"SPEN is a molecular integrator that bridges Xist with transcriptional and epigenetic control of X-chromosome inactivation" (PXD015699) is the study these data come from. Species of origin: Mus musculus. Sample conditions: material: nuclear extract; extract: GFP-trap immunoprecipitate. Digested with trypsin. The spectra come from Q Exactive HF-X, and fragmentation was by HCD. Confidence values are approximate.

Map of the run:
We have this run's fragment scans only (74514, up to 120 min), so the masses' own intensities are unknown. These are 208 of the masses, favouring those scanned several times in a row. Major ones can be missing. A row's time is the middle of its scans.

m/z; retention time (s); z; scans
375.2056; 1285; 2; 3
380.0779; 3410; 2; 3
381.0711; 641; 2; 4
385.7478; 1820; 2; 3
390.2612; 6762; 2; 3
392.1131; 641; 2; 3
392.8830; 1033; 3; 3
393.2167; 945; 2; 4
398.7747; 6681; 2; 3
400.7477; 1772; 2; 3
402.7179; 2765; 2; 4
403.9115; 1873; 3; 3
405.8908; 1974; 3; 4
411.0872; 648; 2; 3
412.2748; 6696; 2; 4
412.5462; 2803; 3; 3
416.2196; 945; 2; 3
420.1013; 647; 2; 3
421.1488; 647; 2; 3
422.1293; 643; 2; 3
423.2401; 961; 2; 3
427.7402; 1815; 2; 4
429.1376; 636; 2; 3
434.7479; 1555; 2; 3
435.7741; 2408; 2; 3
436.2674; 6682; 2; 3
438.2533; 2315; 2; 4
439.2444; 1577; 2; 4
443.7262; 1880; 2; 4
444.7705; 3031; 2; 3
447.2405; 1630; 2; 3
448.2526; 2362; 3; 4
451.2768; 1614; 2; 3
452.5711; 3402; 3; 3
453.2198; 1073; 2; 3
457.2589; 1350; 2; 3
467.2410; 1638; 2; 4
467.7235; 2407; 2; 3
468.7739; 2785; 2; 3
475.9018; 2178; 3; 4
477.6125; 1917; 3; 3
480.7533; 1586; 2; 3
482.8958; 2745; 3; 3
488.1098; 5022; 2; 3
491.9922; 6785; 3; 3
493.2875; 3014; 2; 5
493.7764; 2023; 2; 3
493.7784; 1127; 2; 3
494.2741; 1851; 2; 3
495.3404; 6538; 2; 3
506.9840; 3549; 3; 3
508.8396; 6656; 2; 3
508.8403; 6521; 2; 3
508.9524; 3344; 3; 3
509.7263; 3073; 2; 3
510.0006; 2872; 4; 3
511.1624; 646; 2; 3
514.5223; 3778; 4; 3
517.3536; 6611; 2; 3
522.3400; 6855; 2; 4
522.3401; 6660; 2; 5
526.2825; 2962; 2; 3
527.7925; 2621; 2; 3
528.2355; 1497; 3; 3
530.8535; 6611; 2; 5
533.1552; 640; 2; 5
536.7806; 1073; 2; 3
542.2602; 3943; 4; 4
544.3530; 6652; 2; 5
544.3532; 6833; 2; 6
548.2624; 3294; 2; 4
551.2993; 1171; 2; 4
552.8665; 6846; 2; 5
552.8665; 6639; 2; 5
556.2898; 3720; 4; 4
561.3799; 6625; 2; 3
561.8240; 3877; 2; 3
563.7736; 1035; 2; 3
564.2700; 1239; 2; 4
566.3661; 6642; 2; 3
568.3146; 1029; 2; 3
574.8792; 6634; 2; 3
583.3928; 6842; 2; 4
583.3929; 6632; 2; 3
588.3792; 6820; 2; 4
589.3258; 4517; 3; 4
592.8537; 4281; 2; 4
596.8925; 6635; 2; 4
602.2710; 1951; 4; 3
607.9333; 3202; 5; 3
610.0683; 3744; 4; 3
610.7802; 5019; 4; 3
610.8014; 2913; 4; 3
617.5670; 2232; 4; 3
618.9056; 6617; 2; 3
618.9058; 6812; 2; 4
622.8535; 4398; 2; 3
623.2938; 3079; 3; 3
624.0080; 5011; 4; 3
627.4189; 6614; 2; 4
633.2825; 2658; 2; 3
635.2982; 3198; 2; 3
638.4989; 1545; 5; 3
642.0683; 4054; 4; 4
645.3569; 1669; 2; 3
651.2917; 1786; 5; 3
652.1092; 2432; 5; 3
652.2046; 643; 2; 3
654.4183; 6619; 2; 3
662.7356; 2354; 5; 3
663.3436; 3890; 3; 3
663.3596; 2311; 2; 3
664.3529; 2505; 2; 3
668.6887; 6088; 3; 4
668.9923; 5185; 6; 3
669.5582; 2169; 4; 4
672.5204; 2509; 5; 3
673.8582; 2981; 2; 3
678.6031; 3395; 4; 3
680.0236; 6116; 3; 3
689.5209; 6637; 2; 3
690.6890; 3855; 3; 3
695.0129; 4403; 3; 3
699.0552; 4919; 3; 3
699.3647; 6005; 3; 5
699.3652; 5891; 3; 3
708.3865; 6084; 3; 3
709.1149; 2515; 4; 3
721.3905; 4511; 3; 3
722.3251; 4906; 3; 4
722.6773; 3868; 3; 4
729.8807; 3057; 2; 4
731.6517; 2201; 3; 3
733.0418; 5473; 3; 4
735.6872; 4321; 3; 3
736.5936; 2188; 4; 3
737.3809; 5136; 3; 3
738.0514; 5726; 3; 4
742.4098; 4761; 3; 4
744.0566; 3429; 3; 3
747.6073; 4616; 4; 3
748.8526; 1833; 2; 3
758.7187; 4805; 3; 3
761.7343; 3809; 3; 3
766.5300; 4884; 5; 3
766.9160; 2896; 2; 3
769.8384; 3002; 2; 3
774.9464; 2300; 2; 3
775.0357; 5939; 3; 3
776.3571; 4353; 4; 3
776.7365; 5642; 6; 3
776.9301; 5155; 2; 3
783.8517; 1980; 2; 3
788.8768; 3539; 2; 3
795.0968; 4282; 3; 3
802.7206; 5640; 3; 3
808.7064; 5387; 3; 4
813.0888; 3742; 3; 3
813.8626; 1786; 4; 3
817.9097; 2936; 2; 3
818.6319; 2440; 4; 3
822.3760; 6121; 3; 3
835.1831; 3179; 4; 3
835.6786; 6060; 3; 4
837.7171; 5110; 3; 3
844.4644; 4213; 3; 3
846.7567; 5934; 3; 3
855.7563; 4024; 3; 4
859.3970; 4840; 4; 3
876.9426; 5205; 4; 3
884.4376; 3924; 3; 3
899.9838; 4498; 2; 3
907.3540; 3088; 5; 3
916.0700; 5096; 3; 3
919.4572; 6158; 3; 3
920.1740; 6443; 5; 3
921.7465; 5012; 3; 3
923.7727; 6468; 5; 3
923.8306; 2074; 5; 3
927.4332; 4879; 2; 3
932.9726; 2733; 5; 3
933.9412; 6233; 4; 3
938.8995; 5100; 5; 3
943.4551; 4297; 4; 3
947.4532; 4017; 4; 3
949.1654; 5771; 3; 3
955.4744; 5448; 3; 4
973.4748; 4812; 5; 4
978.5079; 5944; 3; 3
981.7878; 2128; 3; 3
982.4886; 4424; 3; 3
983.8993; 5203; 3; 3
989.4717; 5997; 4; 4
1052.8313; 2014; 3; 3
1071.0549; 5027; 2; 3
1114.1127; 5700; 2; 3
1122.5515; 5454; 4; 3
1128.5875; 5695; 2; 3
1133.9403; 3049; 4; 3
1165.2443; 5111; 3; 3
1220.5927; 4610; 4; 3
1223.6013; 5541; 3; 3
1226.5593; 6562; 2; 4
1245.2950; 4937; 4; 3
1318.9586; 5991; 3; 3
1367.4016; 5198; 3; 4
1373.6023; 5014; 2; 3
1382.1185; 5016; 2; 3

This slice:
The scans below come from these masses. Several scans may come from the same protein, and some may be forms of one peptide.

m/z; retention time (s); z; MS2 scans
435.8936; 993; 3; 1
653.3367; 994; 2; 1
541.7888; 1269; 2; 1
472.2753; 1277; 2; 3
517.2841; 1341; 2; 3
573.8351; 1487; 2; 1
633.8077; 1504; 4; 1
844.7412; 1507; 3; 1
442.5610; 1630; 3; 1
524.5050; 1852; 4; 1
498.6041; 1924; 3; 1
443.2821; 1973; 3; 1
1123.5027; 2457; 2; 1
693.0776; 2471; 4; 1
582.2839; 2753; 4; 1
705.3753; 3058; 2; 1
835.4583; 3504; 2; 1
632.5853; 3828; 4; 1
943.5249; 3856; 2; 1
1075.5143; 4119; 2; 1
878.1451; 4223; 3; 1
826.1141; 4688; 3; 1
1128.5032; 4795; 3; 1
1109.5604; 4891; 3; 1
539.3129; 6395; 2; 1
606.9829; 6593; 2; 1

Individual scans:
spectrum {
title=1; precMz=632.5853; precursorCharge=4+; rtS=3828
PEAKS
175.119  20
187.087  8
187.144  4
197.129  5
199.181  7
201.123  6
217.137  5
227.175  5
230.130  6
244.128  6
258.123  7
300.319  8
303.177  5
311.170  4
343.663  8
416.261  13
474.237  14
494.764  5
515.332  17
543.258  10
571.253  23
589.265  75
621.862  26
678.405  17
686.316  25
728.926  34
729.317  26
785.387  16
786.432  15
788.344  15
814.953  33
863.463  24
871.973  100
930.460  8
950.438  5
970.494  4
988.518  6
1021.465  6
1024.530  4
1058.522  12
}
Annotation:
- y1, 175.119
- int PV, 197.129
- int II-CO, 199.181
- int II, 227.175
- b2, 244.128
- y2, 303.177
- int PVN, 311.170
- b6(2+), 343.663
- y3, 416.261
- b4, 474.237
- y4, 515.332
- b5-H2O, 571.253
- b5, 589.265
- y10(2+), 621.862
- y11(2+), 678.405
- b6, 686.316
- y12(2+), 728.926
- b7, 785.387
- y14(2+), 814.953
- y15-NH3(2+), 863.463
- y15(2+), 871.973
Ranking:
1. KDMVDPVNGDTLTERDIIVLQR, 99%

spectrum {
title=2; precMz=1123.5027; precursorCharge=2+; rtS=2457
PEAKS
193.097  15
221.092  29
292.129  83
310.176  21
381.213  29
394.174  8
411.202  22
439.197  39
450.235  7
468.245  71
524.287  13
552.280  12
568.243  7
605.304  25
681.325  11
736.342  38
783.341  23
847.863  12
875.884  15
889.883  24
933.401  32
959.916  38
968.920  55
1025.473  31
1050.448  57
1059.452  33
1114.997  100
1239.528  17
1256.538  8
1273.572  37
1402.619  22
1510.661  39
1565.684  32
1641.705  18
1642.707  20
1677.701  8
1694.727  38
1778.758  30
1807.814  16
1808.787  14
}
Annotation:
- a2, 193.097
- b2, 221.092
- b3, 292.129
- y2, 310.176
- y3, 381.213
- a4, 411.202
- b4, 439.197
- y4-H2O, 450.235
- y4, 468.245
- a5, 524.287
- b5, 552.280
- y5, 605.304
- b6, 681.325
- y6, 736.342
- y12(2+), 783.341
- y13(2+), 847.863
- b14(2+), 889.883
- b15(2+), 933.401
- b16-H2O(2+), 959.916
- b16(2+), 968.920
- b17(2+), 1050.448
- p-NH3(2+), 1114.997
- b10, 1239.528
- y10-NH3, 1256.538
- y10, 1273.572
- y11, 1402.619
- b12, 1510.661
- y12, 1565.684
- b13, 1641.705
- b13 13C, 1642.707
- y13-NH3, 1677.701
- y13, 1694.727
- b14, 1778.758
- y14, 1807.814
Ranking:
1. GYAFIEYEHERDMHSAYK, 99%

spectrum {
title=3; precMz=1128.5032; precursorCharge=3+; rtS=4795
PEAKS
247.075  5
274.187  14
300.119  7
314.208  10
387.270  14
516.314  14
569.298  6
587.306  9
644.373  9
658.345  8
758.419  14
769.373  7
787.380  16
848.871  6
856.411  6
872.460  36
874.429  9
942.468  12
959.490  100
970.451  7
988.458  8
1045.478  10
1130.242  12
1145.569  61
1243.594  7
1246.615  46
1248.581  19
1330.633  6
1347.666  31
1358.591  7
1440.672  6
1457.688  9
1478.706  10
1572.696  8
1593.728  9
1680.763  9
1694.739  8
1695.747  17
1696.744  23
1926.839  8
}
Annotation:
- int DM, 247.075
- y2, 274.187
- b3, 314.208
- y3, 387.270
- y4, 516.314
- b6-H2O, 569.298
- b6, 587.306
- y5, 644.373
- b7, 658.345
- y6, 758.419
- b8-H2O, 769.373
- b8, 787.380
- b9-H2O, 856.411
- y7, 872.460
- y8-NH3, 942.468
- y8, 959.490
- b10-H2O, 970.451
- b10, 988.458
- b11, 1045.478
- y9, 1145.569
- b13, 1243.594
- y10, 1246.615
- y11-NH3, 1330.633
- y11, 1347.666
- b14, 1358.591
- b15, 1457.688
- y12, 1478.706
- b16, 1572.696
- y13, 1593.728
- y14, 1680.763
- y16, 1926.839
Ranking:
1. TLVSGEAESNGPTDVDMSDMTTWSNNQELVR, 99%

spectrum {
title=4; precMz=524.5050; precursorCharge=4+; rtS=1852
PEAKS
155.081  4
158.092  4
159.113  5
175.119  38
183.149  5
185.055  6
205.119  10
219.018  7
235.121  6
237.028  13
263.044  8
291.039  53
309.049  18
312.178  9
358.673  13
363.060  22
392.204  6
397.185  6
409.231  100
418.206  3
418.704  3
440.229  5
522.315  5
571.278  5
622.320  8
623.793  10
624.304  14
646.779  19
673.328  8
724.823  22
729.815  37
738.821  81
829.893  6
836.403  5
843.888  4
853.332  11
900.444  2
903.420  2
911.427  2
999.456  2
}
Annotation:
- int PG, 155.081
- y1-NH3, 158.092
- y1, 175.119
- y3(2+), 205.119
- int PH, 235.121
- y2, 312.178
- y3-NH3, 392.204
- y3, 409.231
- int ERPG, 440.229
- y4, 522.315
- y16(3+), 622.320
- b11(2+), 646.779
- b13-H2O(2+), 729.815
- b13(2+), 738.821
- b15(2+), 843.888
- b7, 853.332
Ranking:
1. DDTSRYDERPGPSPLPHR, 90%

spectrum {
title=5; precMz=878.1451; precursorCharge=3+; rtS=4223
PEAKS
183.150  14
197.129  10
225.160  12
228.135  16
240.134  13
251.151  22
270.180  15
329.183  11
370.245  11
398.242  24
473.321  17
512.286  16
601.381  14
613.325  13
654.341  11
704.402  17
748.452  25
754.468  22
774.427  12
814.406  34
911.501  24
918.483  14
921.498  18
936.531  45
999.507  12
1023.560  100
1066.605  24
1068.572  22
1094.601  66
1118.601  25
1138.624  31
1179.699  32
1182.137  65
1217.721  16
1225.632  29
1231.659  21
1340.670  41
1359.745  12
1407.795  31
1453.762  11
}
Annotation:
- int VGA, 228.135
- b3, 270.180
- int GAVT, 329.183
- a5, 370.245
- b5, 398.242
- y4, 473.321
- y9(2+), 512.286
- y5, 601.381
- y11(2+), 613.325
- b15(2+), 704.402
- y6, 748.452
- b8, 754.468
- y8, 936.531
- y9, 1023.560
- b12, 1066.605
- y20(2+), 1068.572
- y10, 1094.601
- b13, 1179.699
- y23(2+), 1182.137
- y11, 1225.632
- y24(2+), 1231.659
- y12, 1340.670
- b15, 1407.795
- y13, 1453.762
Ranking:
1. GLVGAVTRPTGGIIDMASSTFQGIKR, 99%

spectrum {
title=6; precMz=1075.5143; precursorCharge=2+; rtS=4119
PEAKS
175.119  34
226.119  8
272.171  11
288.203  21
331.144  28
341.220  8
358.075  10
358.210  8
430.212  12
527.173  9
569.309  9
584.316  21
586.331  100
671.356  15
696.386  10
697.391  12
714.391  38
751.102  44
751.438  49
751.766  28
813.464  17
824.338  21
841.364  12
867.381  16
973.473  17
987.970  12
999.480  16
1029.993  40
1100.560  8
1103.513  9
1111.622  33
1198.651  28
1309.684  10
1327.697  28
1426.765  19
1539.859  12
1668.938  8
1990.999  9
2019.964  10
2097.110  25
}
Annotation: none
Ranking: unidentified

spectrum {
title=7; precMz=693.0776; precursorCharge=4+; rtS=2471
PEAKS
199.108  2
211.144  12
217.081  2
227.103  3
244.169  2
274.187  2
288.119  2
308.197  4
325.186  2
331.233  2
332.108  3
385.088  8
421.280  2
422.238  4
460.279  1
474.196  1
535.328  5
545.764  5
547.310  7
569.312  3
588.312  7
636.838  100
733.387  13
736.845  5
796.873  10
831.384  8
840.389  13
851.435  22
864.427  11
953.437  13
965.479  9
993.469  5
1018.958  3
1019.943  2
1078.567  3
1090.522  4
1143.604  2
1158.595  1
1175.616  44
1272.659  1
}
Annotation:
- b2, 217.081
- int SEA, 288.119
- y3, 331.233
- b3, 332.108
- y4, 460.279
- int WSEA, 474.196
- y9(2+), 545.764
- y5, 547.310
- y6, 733.387
- b15(2+), 796.873
- b16-H2O(2+), 831.384
- b16(2+), 840.389
- y7, 864.427
- b18(2+), 953.437
- y8, 993.469
- b19(2+), 1018.958
- y9, 1090.522
Ranking:
1. TDDVHAKDNTRPGANSPEMWSEAIK, 90%
Apparently also in the isolation window: IPPLNPGQGPGPNK (2+), giving b2 211.144, b3 308.197, b4 421.280, y9 851.435, y10 965.479, y11 1078.567, y12 1175.616

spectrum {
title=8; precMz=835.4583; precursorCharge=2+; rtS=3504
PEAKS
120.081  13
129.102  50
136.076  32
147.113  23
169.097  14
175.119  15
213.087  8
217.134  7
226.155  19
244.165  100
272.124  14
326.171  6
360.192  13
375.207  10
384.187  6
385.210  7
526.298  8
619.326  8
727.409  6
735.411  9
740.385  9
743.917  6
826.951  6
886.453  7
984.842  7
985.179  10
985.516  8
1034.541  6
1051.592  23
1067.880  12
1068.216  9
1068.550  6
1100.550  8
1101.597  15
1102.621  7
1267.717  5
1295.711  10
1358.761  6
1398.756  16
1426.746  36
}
Annotation:
- F immonium, 120.081
- y1-H2O, 129.102
- y1, 147.113
- y2-H2O, 226.155
- y2, 244.165
- b3, 272.124
- y3, 375.207
- b4, 385.210
- b10(2+), 526.298
- y5, 619.326
- b7, 727.409
- y13(2+), 735.411
- p-NH3(2+), 826.951
- b10, 1051.592
- a12, 1267.717
- b12, 1295.711
- a13, 1398.756
- b13, 1426.746
Ranking:
1. EAAIVSRPLNPFMPK, 99%

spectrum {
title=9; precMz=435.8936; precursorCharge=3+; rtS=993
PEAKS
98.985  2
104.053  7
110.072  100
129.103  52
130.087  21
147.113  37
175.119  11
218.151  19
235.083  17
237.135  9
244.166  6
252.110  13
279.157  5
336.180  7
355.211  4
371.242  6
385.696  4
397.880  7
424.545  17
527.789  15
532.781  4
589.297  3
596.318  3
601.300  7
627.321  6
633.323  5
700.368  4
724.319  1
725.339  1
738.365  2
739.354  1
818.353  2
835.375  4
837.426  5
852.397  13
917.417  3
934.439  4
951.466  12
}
Annotation:
- H immonium, 110.072
- y1-H2O, 129.103
- y1-NH3, 130.087
- y1, 147.113
- y2, 218.151
- b2-NH3, 235.083
- int VH, 237.135
- b2, 252.110
- y3, 355.211
- int IRT, 371.242
- y10(3+), 397.880
- y9(2+), 527.789
- y10(2+), 596.318
- b7-NH3, 835.375
- b7, 852.397
- b8-NH3, 934.439
- b8, 951.466
Ranking:
1. NHIRTDDVHAK, 99%

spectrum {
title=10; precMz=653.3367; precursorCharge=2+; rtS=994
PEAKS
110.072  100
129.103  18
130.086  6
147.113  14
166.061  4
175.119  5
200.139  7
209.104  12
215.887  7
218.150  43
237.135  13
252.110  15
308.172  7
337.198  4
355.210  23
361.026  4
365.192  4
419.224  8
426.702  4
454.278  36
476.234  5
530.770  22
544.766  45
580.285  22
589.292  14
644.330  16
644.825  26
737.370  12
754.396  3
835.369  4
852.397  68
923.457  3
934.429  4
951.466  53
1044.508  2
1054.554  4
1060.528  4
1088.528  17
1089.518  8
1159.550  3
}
Same neutral mass as scan 9, in a different charge state and at about the same time. Shared peaks include that scan's b2, b7, b8, y1, y2 and y3.
Annotation:
- H immonium, 110.072
- y1-H2O, 129.103
- y1-NH3, 130.086
- y1, 147.113
- y2-H2O, 200.139
- int HA, 209.104
- y2, 218.150
- int VH, 237.135
- b2, 252.110
- int VHA, 308.172
- a3, 337.198
- y3, 355.210
- b3, 365.192
- b7(2+), 426.702
- y4, 454.278
- b8(2+), 476.234
- b9(2+), 544.766
- b10(2+), 580.285
- p-H2O(2+), 644.330
- p-NH3(2+), 644.825
- b6, 737.370
- b7-NH3, 835.369
- b7, 852.397
- b8, 951.466
- a9, 1060.528
- b9, 1088.528
Ranking:
1. NHIRTDDVHAK, 99%

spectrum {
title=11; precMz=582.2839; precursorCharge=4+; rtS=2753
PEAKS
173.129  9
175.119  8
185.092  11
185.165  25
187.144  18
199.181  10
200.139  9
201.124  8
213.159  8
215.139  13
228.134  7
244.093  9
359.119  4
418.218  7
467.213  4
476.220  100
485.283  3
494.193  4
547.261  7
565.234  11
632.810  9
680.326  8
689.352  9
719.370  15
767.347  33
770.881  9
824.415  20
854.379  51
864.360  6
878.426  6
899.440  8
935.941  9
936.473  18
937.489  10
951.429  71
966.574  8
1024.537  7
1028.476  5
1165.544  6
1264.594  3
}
Annotation:
- a2, 185.165
- b2, 213.159
- y10(2+), 632.810
- y11(2+), 689.352
- y12(2+), 770.881
- y14(2+), 878.426
- y7, 899.440
- y15(2+), 935.941
- y8, 1028.476
- y9, 1165.544
- y10, 1264.594
Ranking:
1. VLDQDSQYIVHEHMNIQEK, 99%

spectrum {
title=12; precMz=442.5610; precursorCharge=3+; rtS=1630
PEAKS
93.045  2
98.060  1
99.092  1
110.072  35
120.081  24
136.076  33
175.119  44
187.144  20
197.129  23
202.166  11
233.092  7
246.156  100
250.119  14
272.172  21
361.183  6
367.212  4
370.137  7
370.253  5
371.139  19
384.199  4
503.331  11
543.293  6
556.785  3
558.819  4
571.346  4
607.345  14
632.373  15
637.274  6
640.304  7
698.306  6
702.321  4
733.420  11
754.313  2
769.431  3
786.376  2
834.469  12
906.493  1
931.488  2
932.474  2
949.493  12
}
Annotation:
- Y immonium, 136.076
- y1, 175.119
- y6(2+), 367.212
- y4, 503.331
- y9(2+), 556.785
- y5, 632.373
- y6, 733.420
- y7, 834.469
- y8-H2O, 931.488
- y8-NH3, 932.474
- y8, 949.493
Ranking:
1. VNYDTTESKLR, 99%

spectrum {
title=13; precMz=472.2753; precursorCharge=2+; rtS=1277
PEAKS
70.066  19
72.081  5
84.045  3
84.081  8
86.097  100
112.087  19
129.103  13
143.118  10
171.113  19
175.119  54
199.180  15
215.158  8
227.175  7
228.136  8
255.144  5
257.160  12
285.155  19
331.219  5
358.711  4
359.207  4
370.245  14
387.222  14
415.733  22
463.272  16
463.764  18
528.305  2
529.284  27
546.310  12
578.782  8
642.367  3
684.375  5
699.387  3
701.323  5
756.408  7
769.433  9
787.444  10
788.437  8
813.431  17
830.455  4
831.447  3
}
Annotation:
- L/I immonium, 86.097
- R-NH3 immonium, 112.087
- a2, 143.118
- b2, 171.113
- y1, 175.119
- b3, 228.136
- a4, 257.160
- b4, 285.155
- y2, 331.219
- y7(2+), 358.711
- y8(2+), 387.222
- y9(2+), 415.733
- p-H2O(2+), 463.272
- p-NH3(2+), 463.764
- y5-H2O, 528.305
- y5-NH3, 529.284
- y5, 546.310
- y6-NH3, 642.367
- y7-NH3, 699.387
- y8-NH3, 756.408
- b9, 769.433
- y9-NH3, 813.431
- y9, 830.455
Ranking:
1. LGGGLGGTRR, 99%

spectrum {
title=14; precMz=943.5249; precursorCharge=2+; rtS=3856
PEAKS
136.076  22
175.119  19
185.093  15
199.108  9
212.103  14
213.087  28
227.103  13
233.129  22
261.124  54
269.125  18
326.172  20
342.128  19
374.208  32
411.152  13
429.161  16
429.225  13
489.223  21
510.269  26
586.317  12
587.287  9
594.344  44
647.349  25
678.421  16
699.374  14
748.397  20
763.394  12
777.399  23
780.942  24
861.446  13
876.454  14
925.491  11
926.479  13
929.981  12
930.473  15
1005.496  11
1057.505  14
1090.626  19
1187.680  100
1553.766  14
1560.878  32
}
Annotation:
- Y immonium, 136.076
- a2, 185.093
- b2, 213.087
- int PY-CO, 233.129
- int PY, 261.124
- b3, 326.172
- int IPY, 374.208
- y4, 510.269
- y10(2+), 594.344
- int PPLEKL, 678.421
- b6, 699.374
- y13(2+), 780.942
- y9, 1090.626
- y10, 1187.680
- y13, 1560.878
Ranking:
1. DPIPYLPPLEKLPHEK, 90%

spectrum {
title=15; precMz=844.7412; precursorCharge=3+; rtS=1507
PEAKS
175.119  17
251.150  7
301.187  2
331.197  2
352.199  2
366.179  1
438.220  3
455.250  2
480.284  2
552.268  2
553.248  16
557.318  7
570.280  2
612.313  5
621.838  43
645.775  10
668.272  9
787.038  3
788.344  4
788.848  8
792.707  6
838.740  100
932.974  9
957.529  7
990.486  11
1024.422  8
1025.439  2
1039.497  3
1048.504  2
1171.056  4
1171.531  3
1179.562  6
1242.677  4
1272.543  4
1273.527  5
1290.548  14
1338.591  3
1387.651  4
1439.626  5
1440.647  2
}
Annotation:
- y1, 175.119
- b4, 438.220
- b5, 553.248
- y10(2+), 557.318
- y11(2+), 621.838
- b11(2+), 645.775
- b6, 668.272
- b13(2+), 788.344
- b13(2+) 13C, 788.848
- p-H2O(3+), 838.740
- y16(2+), 932.974
- y9, 957.529
- y17(2+), 990.486
- y18-NH3(2+), 1039.497
- b21(2+), 1179.562
- y11, 1242.677
- b11-H2O, 1272.543
- b11-NH3, 1273.527
- b11, 1290.548
Ranking:
1. HSGRDDTSRYDERPGPSPLPHR, 90%

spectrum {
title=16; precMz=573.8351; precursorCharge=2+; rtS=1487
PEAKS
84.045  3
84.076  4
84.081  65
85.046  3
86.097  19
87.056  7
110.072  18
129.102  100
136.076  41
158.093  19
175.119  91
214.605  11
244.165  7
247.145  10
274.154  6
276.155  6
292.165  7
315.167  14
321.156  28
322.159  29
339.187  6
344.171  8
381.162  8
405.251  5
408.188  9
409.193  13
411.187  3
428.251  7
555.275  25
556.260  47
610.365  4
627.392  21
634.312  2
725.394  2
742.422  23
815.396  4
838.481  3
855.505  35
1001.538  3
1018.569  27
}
Annotation:
- K-NH3 immonium, 84.081
- L/I immonium, 86.097
- N immonium, 87.056
- Y immonium, 136.076
- y1-NH3, 158.093
- y1, 175.119
- b2-H2O, 274.154
- b2, 292.165
- b3, 405.251
- y7(2+), 428.251
- y5-NH3, 610.365
- y5, 627.392
- b5, 634.312
- y6-NH3, 725.394
- y6, 742.422
- y7-NH3, 838.481
- y7, 855.505
- y8-NH3, 1001.538
- y8, 1018.569
Ranking:
1. KYIDNPKLR, 99%

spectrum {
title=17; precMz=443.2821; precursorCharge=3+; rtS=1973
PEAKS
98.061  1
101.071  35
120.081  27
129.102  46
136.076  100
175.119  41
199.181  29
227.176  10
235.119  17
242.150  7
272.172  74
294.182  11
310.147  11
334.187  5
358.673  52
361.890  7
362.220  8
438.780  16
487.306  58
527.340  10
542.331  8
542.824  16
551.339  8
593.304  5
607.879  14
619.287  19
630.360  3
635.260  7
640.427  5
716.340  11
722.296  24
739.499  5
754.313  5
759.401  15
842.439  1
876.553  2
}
Annotation:
- Q immonium, 101.071
- y1, 175.119
- a2, 199.181
- b2, 227.176
- int PHV, 334.187
- y7(2+), 438.780
- y8(2+), 487.306
- y4, 527.340
- y9-NH3(2+), 542.824
- y9(2+), 551.339
- y10(2+), 607.879
- y5, 640.427
- y6, 739.499
- y7, 876.553
Ranking:
1. ILQPHVIPVRR, 99%

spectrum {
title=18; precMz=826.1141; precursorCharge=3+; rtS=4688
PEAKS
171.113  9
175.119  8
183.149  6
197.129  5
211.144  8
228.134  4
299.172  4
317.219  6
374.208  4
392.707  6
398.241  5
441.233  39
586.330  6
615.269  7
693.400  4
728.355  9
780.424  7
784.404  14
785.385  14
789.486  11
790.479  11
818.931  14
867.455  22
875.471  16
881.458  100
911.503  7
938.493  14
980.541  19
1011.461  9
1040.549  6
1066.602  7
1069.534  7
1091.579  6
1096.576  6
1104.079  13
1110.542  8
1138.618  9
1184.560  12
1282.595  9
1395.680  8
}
Against scan 5, the neutral mass is about 156.09 Da lighter. The peaks in common include scan 5's b5 and b12. Moved by the same mass: scan 5's y4 to 317.219 (y3 here), y8 to 780.424 (y7 here), y9 to 867.455 (y8 here), y10 to 938.493 (y9 here), y11 to 1069.534 (y10 here).
Annotation:
- b2, 171.113
- int VGA, 228.134
- int QGI, 299.172
- y3, 317.219
- b5, 398.241
- y7, 780.424
- y8, 867.455
- y9, 938.493
- b12, 1066.602
- y10, 1069.534
- y22(2+), 1104.079
- y11, 1184.560
Ranking:
1. GLVGAVTRPTGGIIDMASSTFQGIK, 90%
Apparently also in the isolation window: REVDDLGPEVGDIKIIPLYSTLPPQQQQR (4+), giving y1 175.119, b5 615.269, b6 728.355, y6 784.404, y7 881.458, b10 1110.542, b12 1282.595, b13 1395.680

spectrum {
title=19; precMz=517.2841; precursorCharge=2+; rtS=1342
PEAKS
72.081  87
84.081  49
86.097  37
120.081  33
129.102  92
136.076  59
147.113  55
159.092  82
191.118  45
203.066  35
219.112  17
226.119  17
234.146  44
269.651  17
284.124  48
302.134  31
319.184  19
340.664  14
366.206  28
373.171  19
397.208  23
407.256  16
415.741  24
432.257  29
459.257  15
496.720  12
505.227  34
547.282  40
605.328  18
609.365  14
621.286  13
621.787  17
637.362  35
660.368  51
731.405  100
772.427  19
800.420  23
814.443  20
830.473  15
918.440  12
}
Annotation:
- V immonium, 72.081
- K-NH3 immonium, 84.081
- L/I immonium, 86.097
- y1-H2O, 129.102
- Y immonium, 136.076
- y1, 147.113
- y2, 234.146
- b4(2+), 269.651
- b5(2+), 319.184
- y3, 397.208
- b3, 407.256
- a5, 609.365
- b5, 637.362
- a6, 772.427
- b6, 800.420
Ranking:
1. RIHMVYSK, 98%

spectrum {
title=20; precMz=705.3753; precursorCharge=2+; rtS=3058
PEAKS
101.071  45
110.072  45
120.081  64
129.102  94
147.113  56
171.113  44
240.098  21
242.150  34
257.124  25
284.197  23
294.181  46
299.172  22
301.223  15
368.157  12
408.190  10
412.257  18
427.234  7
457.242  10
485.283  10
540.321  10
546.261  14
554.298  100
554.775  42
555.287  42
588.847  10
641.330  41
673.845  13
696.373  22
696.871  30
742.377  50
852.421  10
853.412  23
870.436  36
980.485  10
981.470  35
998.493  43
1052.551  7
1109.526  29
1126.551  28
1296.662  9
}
Annotation:
- Q immonium, 101.071
- F immonium, 120.081
- y1-H2O, 129.102
- y1, 147.113
- b2, 171.113
- int IQ, 242.150
- int QQ, 257.124
- b3, 284.197
- y2, 294.181
- int GIQ, 299.172
- int PYF, 408.190
- b4, 412.257
- y3, 457.242
- y4, 554.298
- y9-H2O(2+), 554.775
- y5, 641.330
- p-H2O(2+), 696.373
- p-H2O(2+) 13C, 696.871
- y6, 742.377
- y7-H2O, 852.421
- y7-NH3, 853.412
- y7, 870.436
- y8-H2O, 980.485
- y8-NH3, 981.470
- y8, 998.493
- y9-NH3, 1109.526
- y9, 1126.551
- y11, 1296.662
Ranking:
1. LGIQQQTSPYFK, 99%

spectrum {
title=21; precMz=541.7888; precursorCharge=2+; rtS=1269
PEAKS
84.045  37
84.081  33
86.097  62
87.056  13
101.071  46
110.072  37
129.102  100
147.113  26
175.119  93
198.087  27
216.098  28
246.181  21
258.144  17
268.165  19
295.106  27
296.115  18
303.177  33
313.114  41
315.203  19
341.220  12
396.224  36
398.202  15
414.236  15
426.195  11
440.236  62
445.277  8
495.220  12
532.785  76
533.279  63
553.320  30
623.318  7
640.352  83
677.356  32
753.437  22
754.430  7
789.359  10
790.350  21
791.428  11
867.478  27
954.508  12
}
Annotation:
- Q-NH3 immonium, 84.045
- L/I immonium, 86.097
- N immonium, 87.056
- a1, 101.071
- H immonium, 110.072
- y1, 175.119
- b2-H2O, 198.087
- b2, 216.098
- y2, 303.177
- b3-NH3, 313.114
- b4-NH3, 426.195
- y3, 440.236
- p-H2O(2+), 532.785
- p-NH3(2+), 533.279
- y4, 553.320
- y5, 640.352
- y6, 753.437
- y7, 867.478
- y8, 954.508
Ranking:
1. QSNLSIHQR, 99%

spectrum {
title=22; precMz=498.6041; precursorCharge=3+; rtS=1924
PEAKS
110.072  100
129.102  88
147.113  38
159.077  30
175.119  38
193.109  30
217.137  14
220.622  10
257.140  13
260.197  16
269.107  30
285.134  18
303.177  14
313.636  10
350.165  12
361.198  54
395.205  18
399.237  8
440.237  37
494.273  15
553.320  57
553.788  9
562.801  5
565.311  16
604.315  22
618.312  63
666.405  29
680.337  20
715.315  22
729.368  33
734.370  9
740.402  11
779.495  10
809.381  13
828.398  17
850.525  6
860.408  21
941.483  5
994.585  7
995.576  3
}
Annotation:
- H immonium, 110.072
- int SA, 159.077
- y1, 175.119
- y3(2+), 220.622
- a2, 257.140
- b2, 285.134
- y2, 303.177
- b6-H2O(2+), 313.636
- y3, 440.237
- y4, 553.320
- y5, 666.405
- b7, 715.315
- y6, 779.495
- b8, 828.398
- y7, 850.525
- b9, 941.483
- y9, 994.585
Ranking:
1. HFSQGSALILHQR, 99%

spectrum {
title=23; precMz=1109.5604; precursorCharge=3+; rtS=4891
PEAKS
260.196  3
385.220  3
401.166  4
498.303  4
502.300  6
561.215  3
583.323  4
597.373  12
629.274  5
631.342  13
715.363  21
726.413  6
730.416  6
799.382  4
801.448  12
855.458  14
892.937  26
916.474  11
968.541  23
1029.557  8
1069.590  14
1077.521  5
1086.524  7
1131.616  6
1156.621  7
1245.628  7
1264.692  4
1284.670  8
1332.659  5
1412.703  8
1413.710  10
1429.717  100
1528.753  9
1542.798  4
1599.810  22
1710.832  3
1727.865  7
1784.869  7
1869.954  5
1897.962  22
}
Annotation:
- y2, 260.196
- b3, 385.220
- int PSSE, 401.166
- b4, 498.303
- y4, 502.300
- b5, 597.373
- int PSSELD, 629.274
- y5, 631.342
- y13(2+), 715.363
- b6, 726.413
- y6, 730.416
- y7, 801.448
- b7, 855.458
- b16(2+), 892.937
- y8, 916.474
- b8, 968.541
- y9, 1029.557
- b9, 1069.590
- y20-NH3(2+), 1077.521
- b10, 1156.621
- y11, 1245.628
- b11, 1284.670
- y12, 1332.659
- y13-NH3, 1412.703
- b12, 1413.710
- y13, 1429.717
- b13, 1528.753
- y14, 1542.798
- b15-NH3, 1710.832
- b15, 1727.865
- b16, 1784.869
- a17, 1869.954
- b17, 1897.962
Ranking:
1. REVLVEEITSQEDAQGLPSSELDAVENQLK, 99%

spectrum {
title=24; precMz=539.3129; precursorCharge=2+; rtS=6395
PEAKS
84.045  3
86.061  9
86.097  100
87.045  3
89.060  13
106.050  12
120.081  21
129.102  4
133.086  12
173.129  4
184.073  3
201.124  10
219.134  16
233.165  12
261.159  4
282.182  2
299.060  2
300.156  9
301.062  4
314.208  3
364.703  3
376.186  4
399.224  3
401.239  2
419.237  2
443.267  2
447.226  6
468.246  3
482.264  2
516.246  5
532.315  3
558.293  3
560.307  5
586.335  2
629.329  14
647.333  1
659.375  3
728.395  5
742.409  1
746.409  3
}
Annotation:
- L/I immonium, 86.097
- y1, 106.050
- F immonium, 120.081
- y2-H2O, 201.124
- y2, 219.134
- a2, 233.165
- b2, 261.159
- int LDA, 300.156
- y3-H2O, 314.208
- b3, 376.186
- int DALV, 399.224
- y4-H2O, 401.239
- b4, 447.226
- a5, 532.315
- b5, 560.307
- b6, 659.375
- b7-H2O, 728.395
- b7, 746.409
Ranking:
1. FLDALVSLLS, 99%

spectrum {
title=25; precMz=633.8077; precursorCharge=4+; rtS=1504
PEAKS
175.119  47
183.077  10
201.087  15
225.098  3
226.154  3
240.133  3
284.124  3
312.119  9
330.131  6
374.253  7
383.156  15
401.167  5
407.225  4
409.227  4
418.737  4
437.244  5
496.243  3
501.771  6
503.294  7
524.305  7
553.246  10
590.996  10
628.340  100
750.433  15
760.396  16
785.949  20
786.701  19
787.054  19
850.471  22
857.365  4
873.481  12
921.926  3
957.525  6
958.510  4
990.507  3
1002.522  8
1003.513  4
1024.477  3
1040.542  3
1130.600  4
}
The same neutral mass as scan 15, at another charge and at about the same time. Shared peaks include that scan's b5, y1 and y9.
Annotation:
- y1, 175.119
- b2, 225.098
- y3, 409.227
- b5, 553.246
- b21(3+), 786.701
- y9, 957.525
Ranking:
1. HSGRDDTSRYDERPGPSPLPHR, 60%
2. something unlisted, 40%

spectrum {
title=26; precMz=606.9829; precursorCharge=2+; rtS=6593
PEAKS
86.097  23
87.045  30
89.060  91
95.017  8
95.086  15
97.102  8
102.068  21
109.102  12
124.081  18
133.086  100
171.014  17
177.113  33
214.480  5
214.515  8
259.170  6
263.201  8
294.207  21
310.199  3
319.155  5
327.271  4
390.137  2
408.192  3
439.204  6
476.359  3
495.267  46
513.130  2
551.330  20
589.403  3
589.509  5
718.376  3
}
Annotation: none
Ranking: not identified

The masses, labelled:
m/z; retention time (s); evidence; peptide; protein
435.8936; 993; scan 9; NHIRTDDVHAK; Ddx1
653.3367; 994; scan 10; NHIRTDDVHAK; Ddx1
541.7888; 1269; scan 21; QSNLSIHQR; Zfp989
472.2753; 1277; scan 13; LGGGLGGTRR; Snrnp70
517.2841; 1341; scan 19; RIHMVYSK; Snrnp70
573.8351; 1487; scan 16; KYIDNPKLR; Ddx1
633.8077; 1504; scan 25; HSGRDDTSRYDERPGPSPLPHR (uncertain); Snrnp70, if the peptide is right
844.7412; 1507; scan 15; HSGRDDTSRYDERPGPSPLPHR; Snrnp70
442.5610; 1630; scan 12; VNYDTTESKLR; Snrnp70
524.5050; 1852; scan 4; DDTSRYDERPGPSPLPHR; Snrnp70
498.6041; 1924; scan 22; HFSQGSALILHQR; Znf24
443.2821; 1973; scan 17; ILQPHVIPVRR; Vps13a
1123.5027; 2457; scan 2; GYAFIEYEHERDMHSAYK; Snrnp70
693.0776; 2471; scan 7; TDDVHAKDNTRPGANSPEMWSEAIK; Ddx1
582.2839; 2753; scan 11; VLDQDSQYIVHEHMNIQEK; Zfp989
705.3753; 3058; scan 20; LGIQQQTSPYFK; Fan1
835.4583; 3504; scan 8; EAAIVSRPLNPFMPK; Nosip
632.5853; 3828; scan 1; KDMVDPVNGDTLTERDIIVLQR; Nosip
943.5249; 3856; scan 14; DPIPYLPPLEKLPHEK; Snrnp70
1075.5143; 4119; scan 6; unknown; -
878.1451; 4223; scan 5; GLVGAVTRPTGGIIDMASSTFQGIKR; Vps13a
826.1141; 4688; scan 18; GLVGAVTRPTGGIIDMASSTFQGIK; Vps13a
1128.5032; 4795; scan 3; TLVSGEAESNGPTDVDMSDMTTWSNNQELVR; Fan1
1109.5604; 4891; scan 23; REVLVEEITSQEDAQGLPSSELDAVENQLK; Znf24
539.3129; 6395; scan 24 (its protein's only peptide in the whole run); FLDALVSLLS; Cdc45 (rests on one peptide)
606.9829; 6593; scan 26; unknown; -

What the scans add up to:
- Scans 1 and 8: 2 peptides of Nitric oxide synthase-interacting protein (Nosip, Q9D6T0). These scans cover residues 118-132 and 257-278 of its 301 residues.
- Scans 2, 4, 12, 13, 14, 15 and 19: 7 peptides of U1 small nuclear ribonucleoprotein 70 kDa (Snrnp70, Q62376). These scans cover residues 17-32, 110-120, 131-138, 145-162, 192-201 and 210-231 of its 448 residues. Scan 25 may belong here too.
- Scans 3 and 20: 2 peptides of Fanconi-associated nuclease 1 (Fan1, Q69ZT1). These scans cover residues 121-132 and 316-346 of its 1020 residues.
- Scans 5, 17 and 18: 3 peptides of Intermembrane lipid transfer protein VPS13A (Vps13a, Q5H8C4). These scans cover residues 2606-2616 and 2993-3018 of its 3166 residues.
- Scans 7, 9, 10 and 16: 3 peptides of ATP-dependent RNA helicase DDX1 (Ddx1, Q91VR5). These scans cover residues 311-319 and 462-490 of its 740 residues.
- Scans 11 and 21: 2 peptides of Zinc finger protein 989 (Zfp989, H3BLB0). These scans cover residues 64-82 and 308-316 of its 661 residues.
- Scans 22 and 23: 2 peptides of Zinc finger protein 24 (Znf24, Q91VN1). These scans cover residues 148-177 and 259-271 of its 368 residues.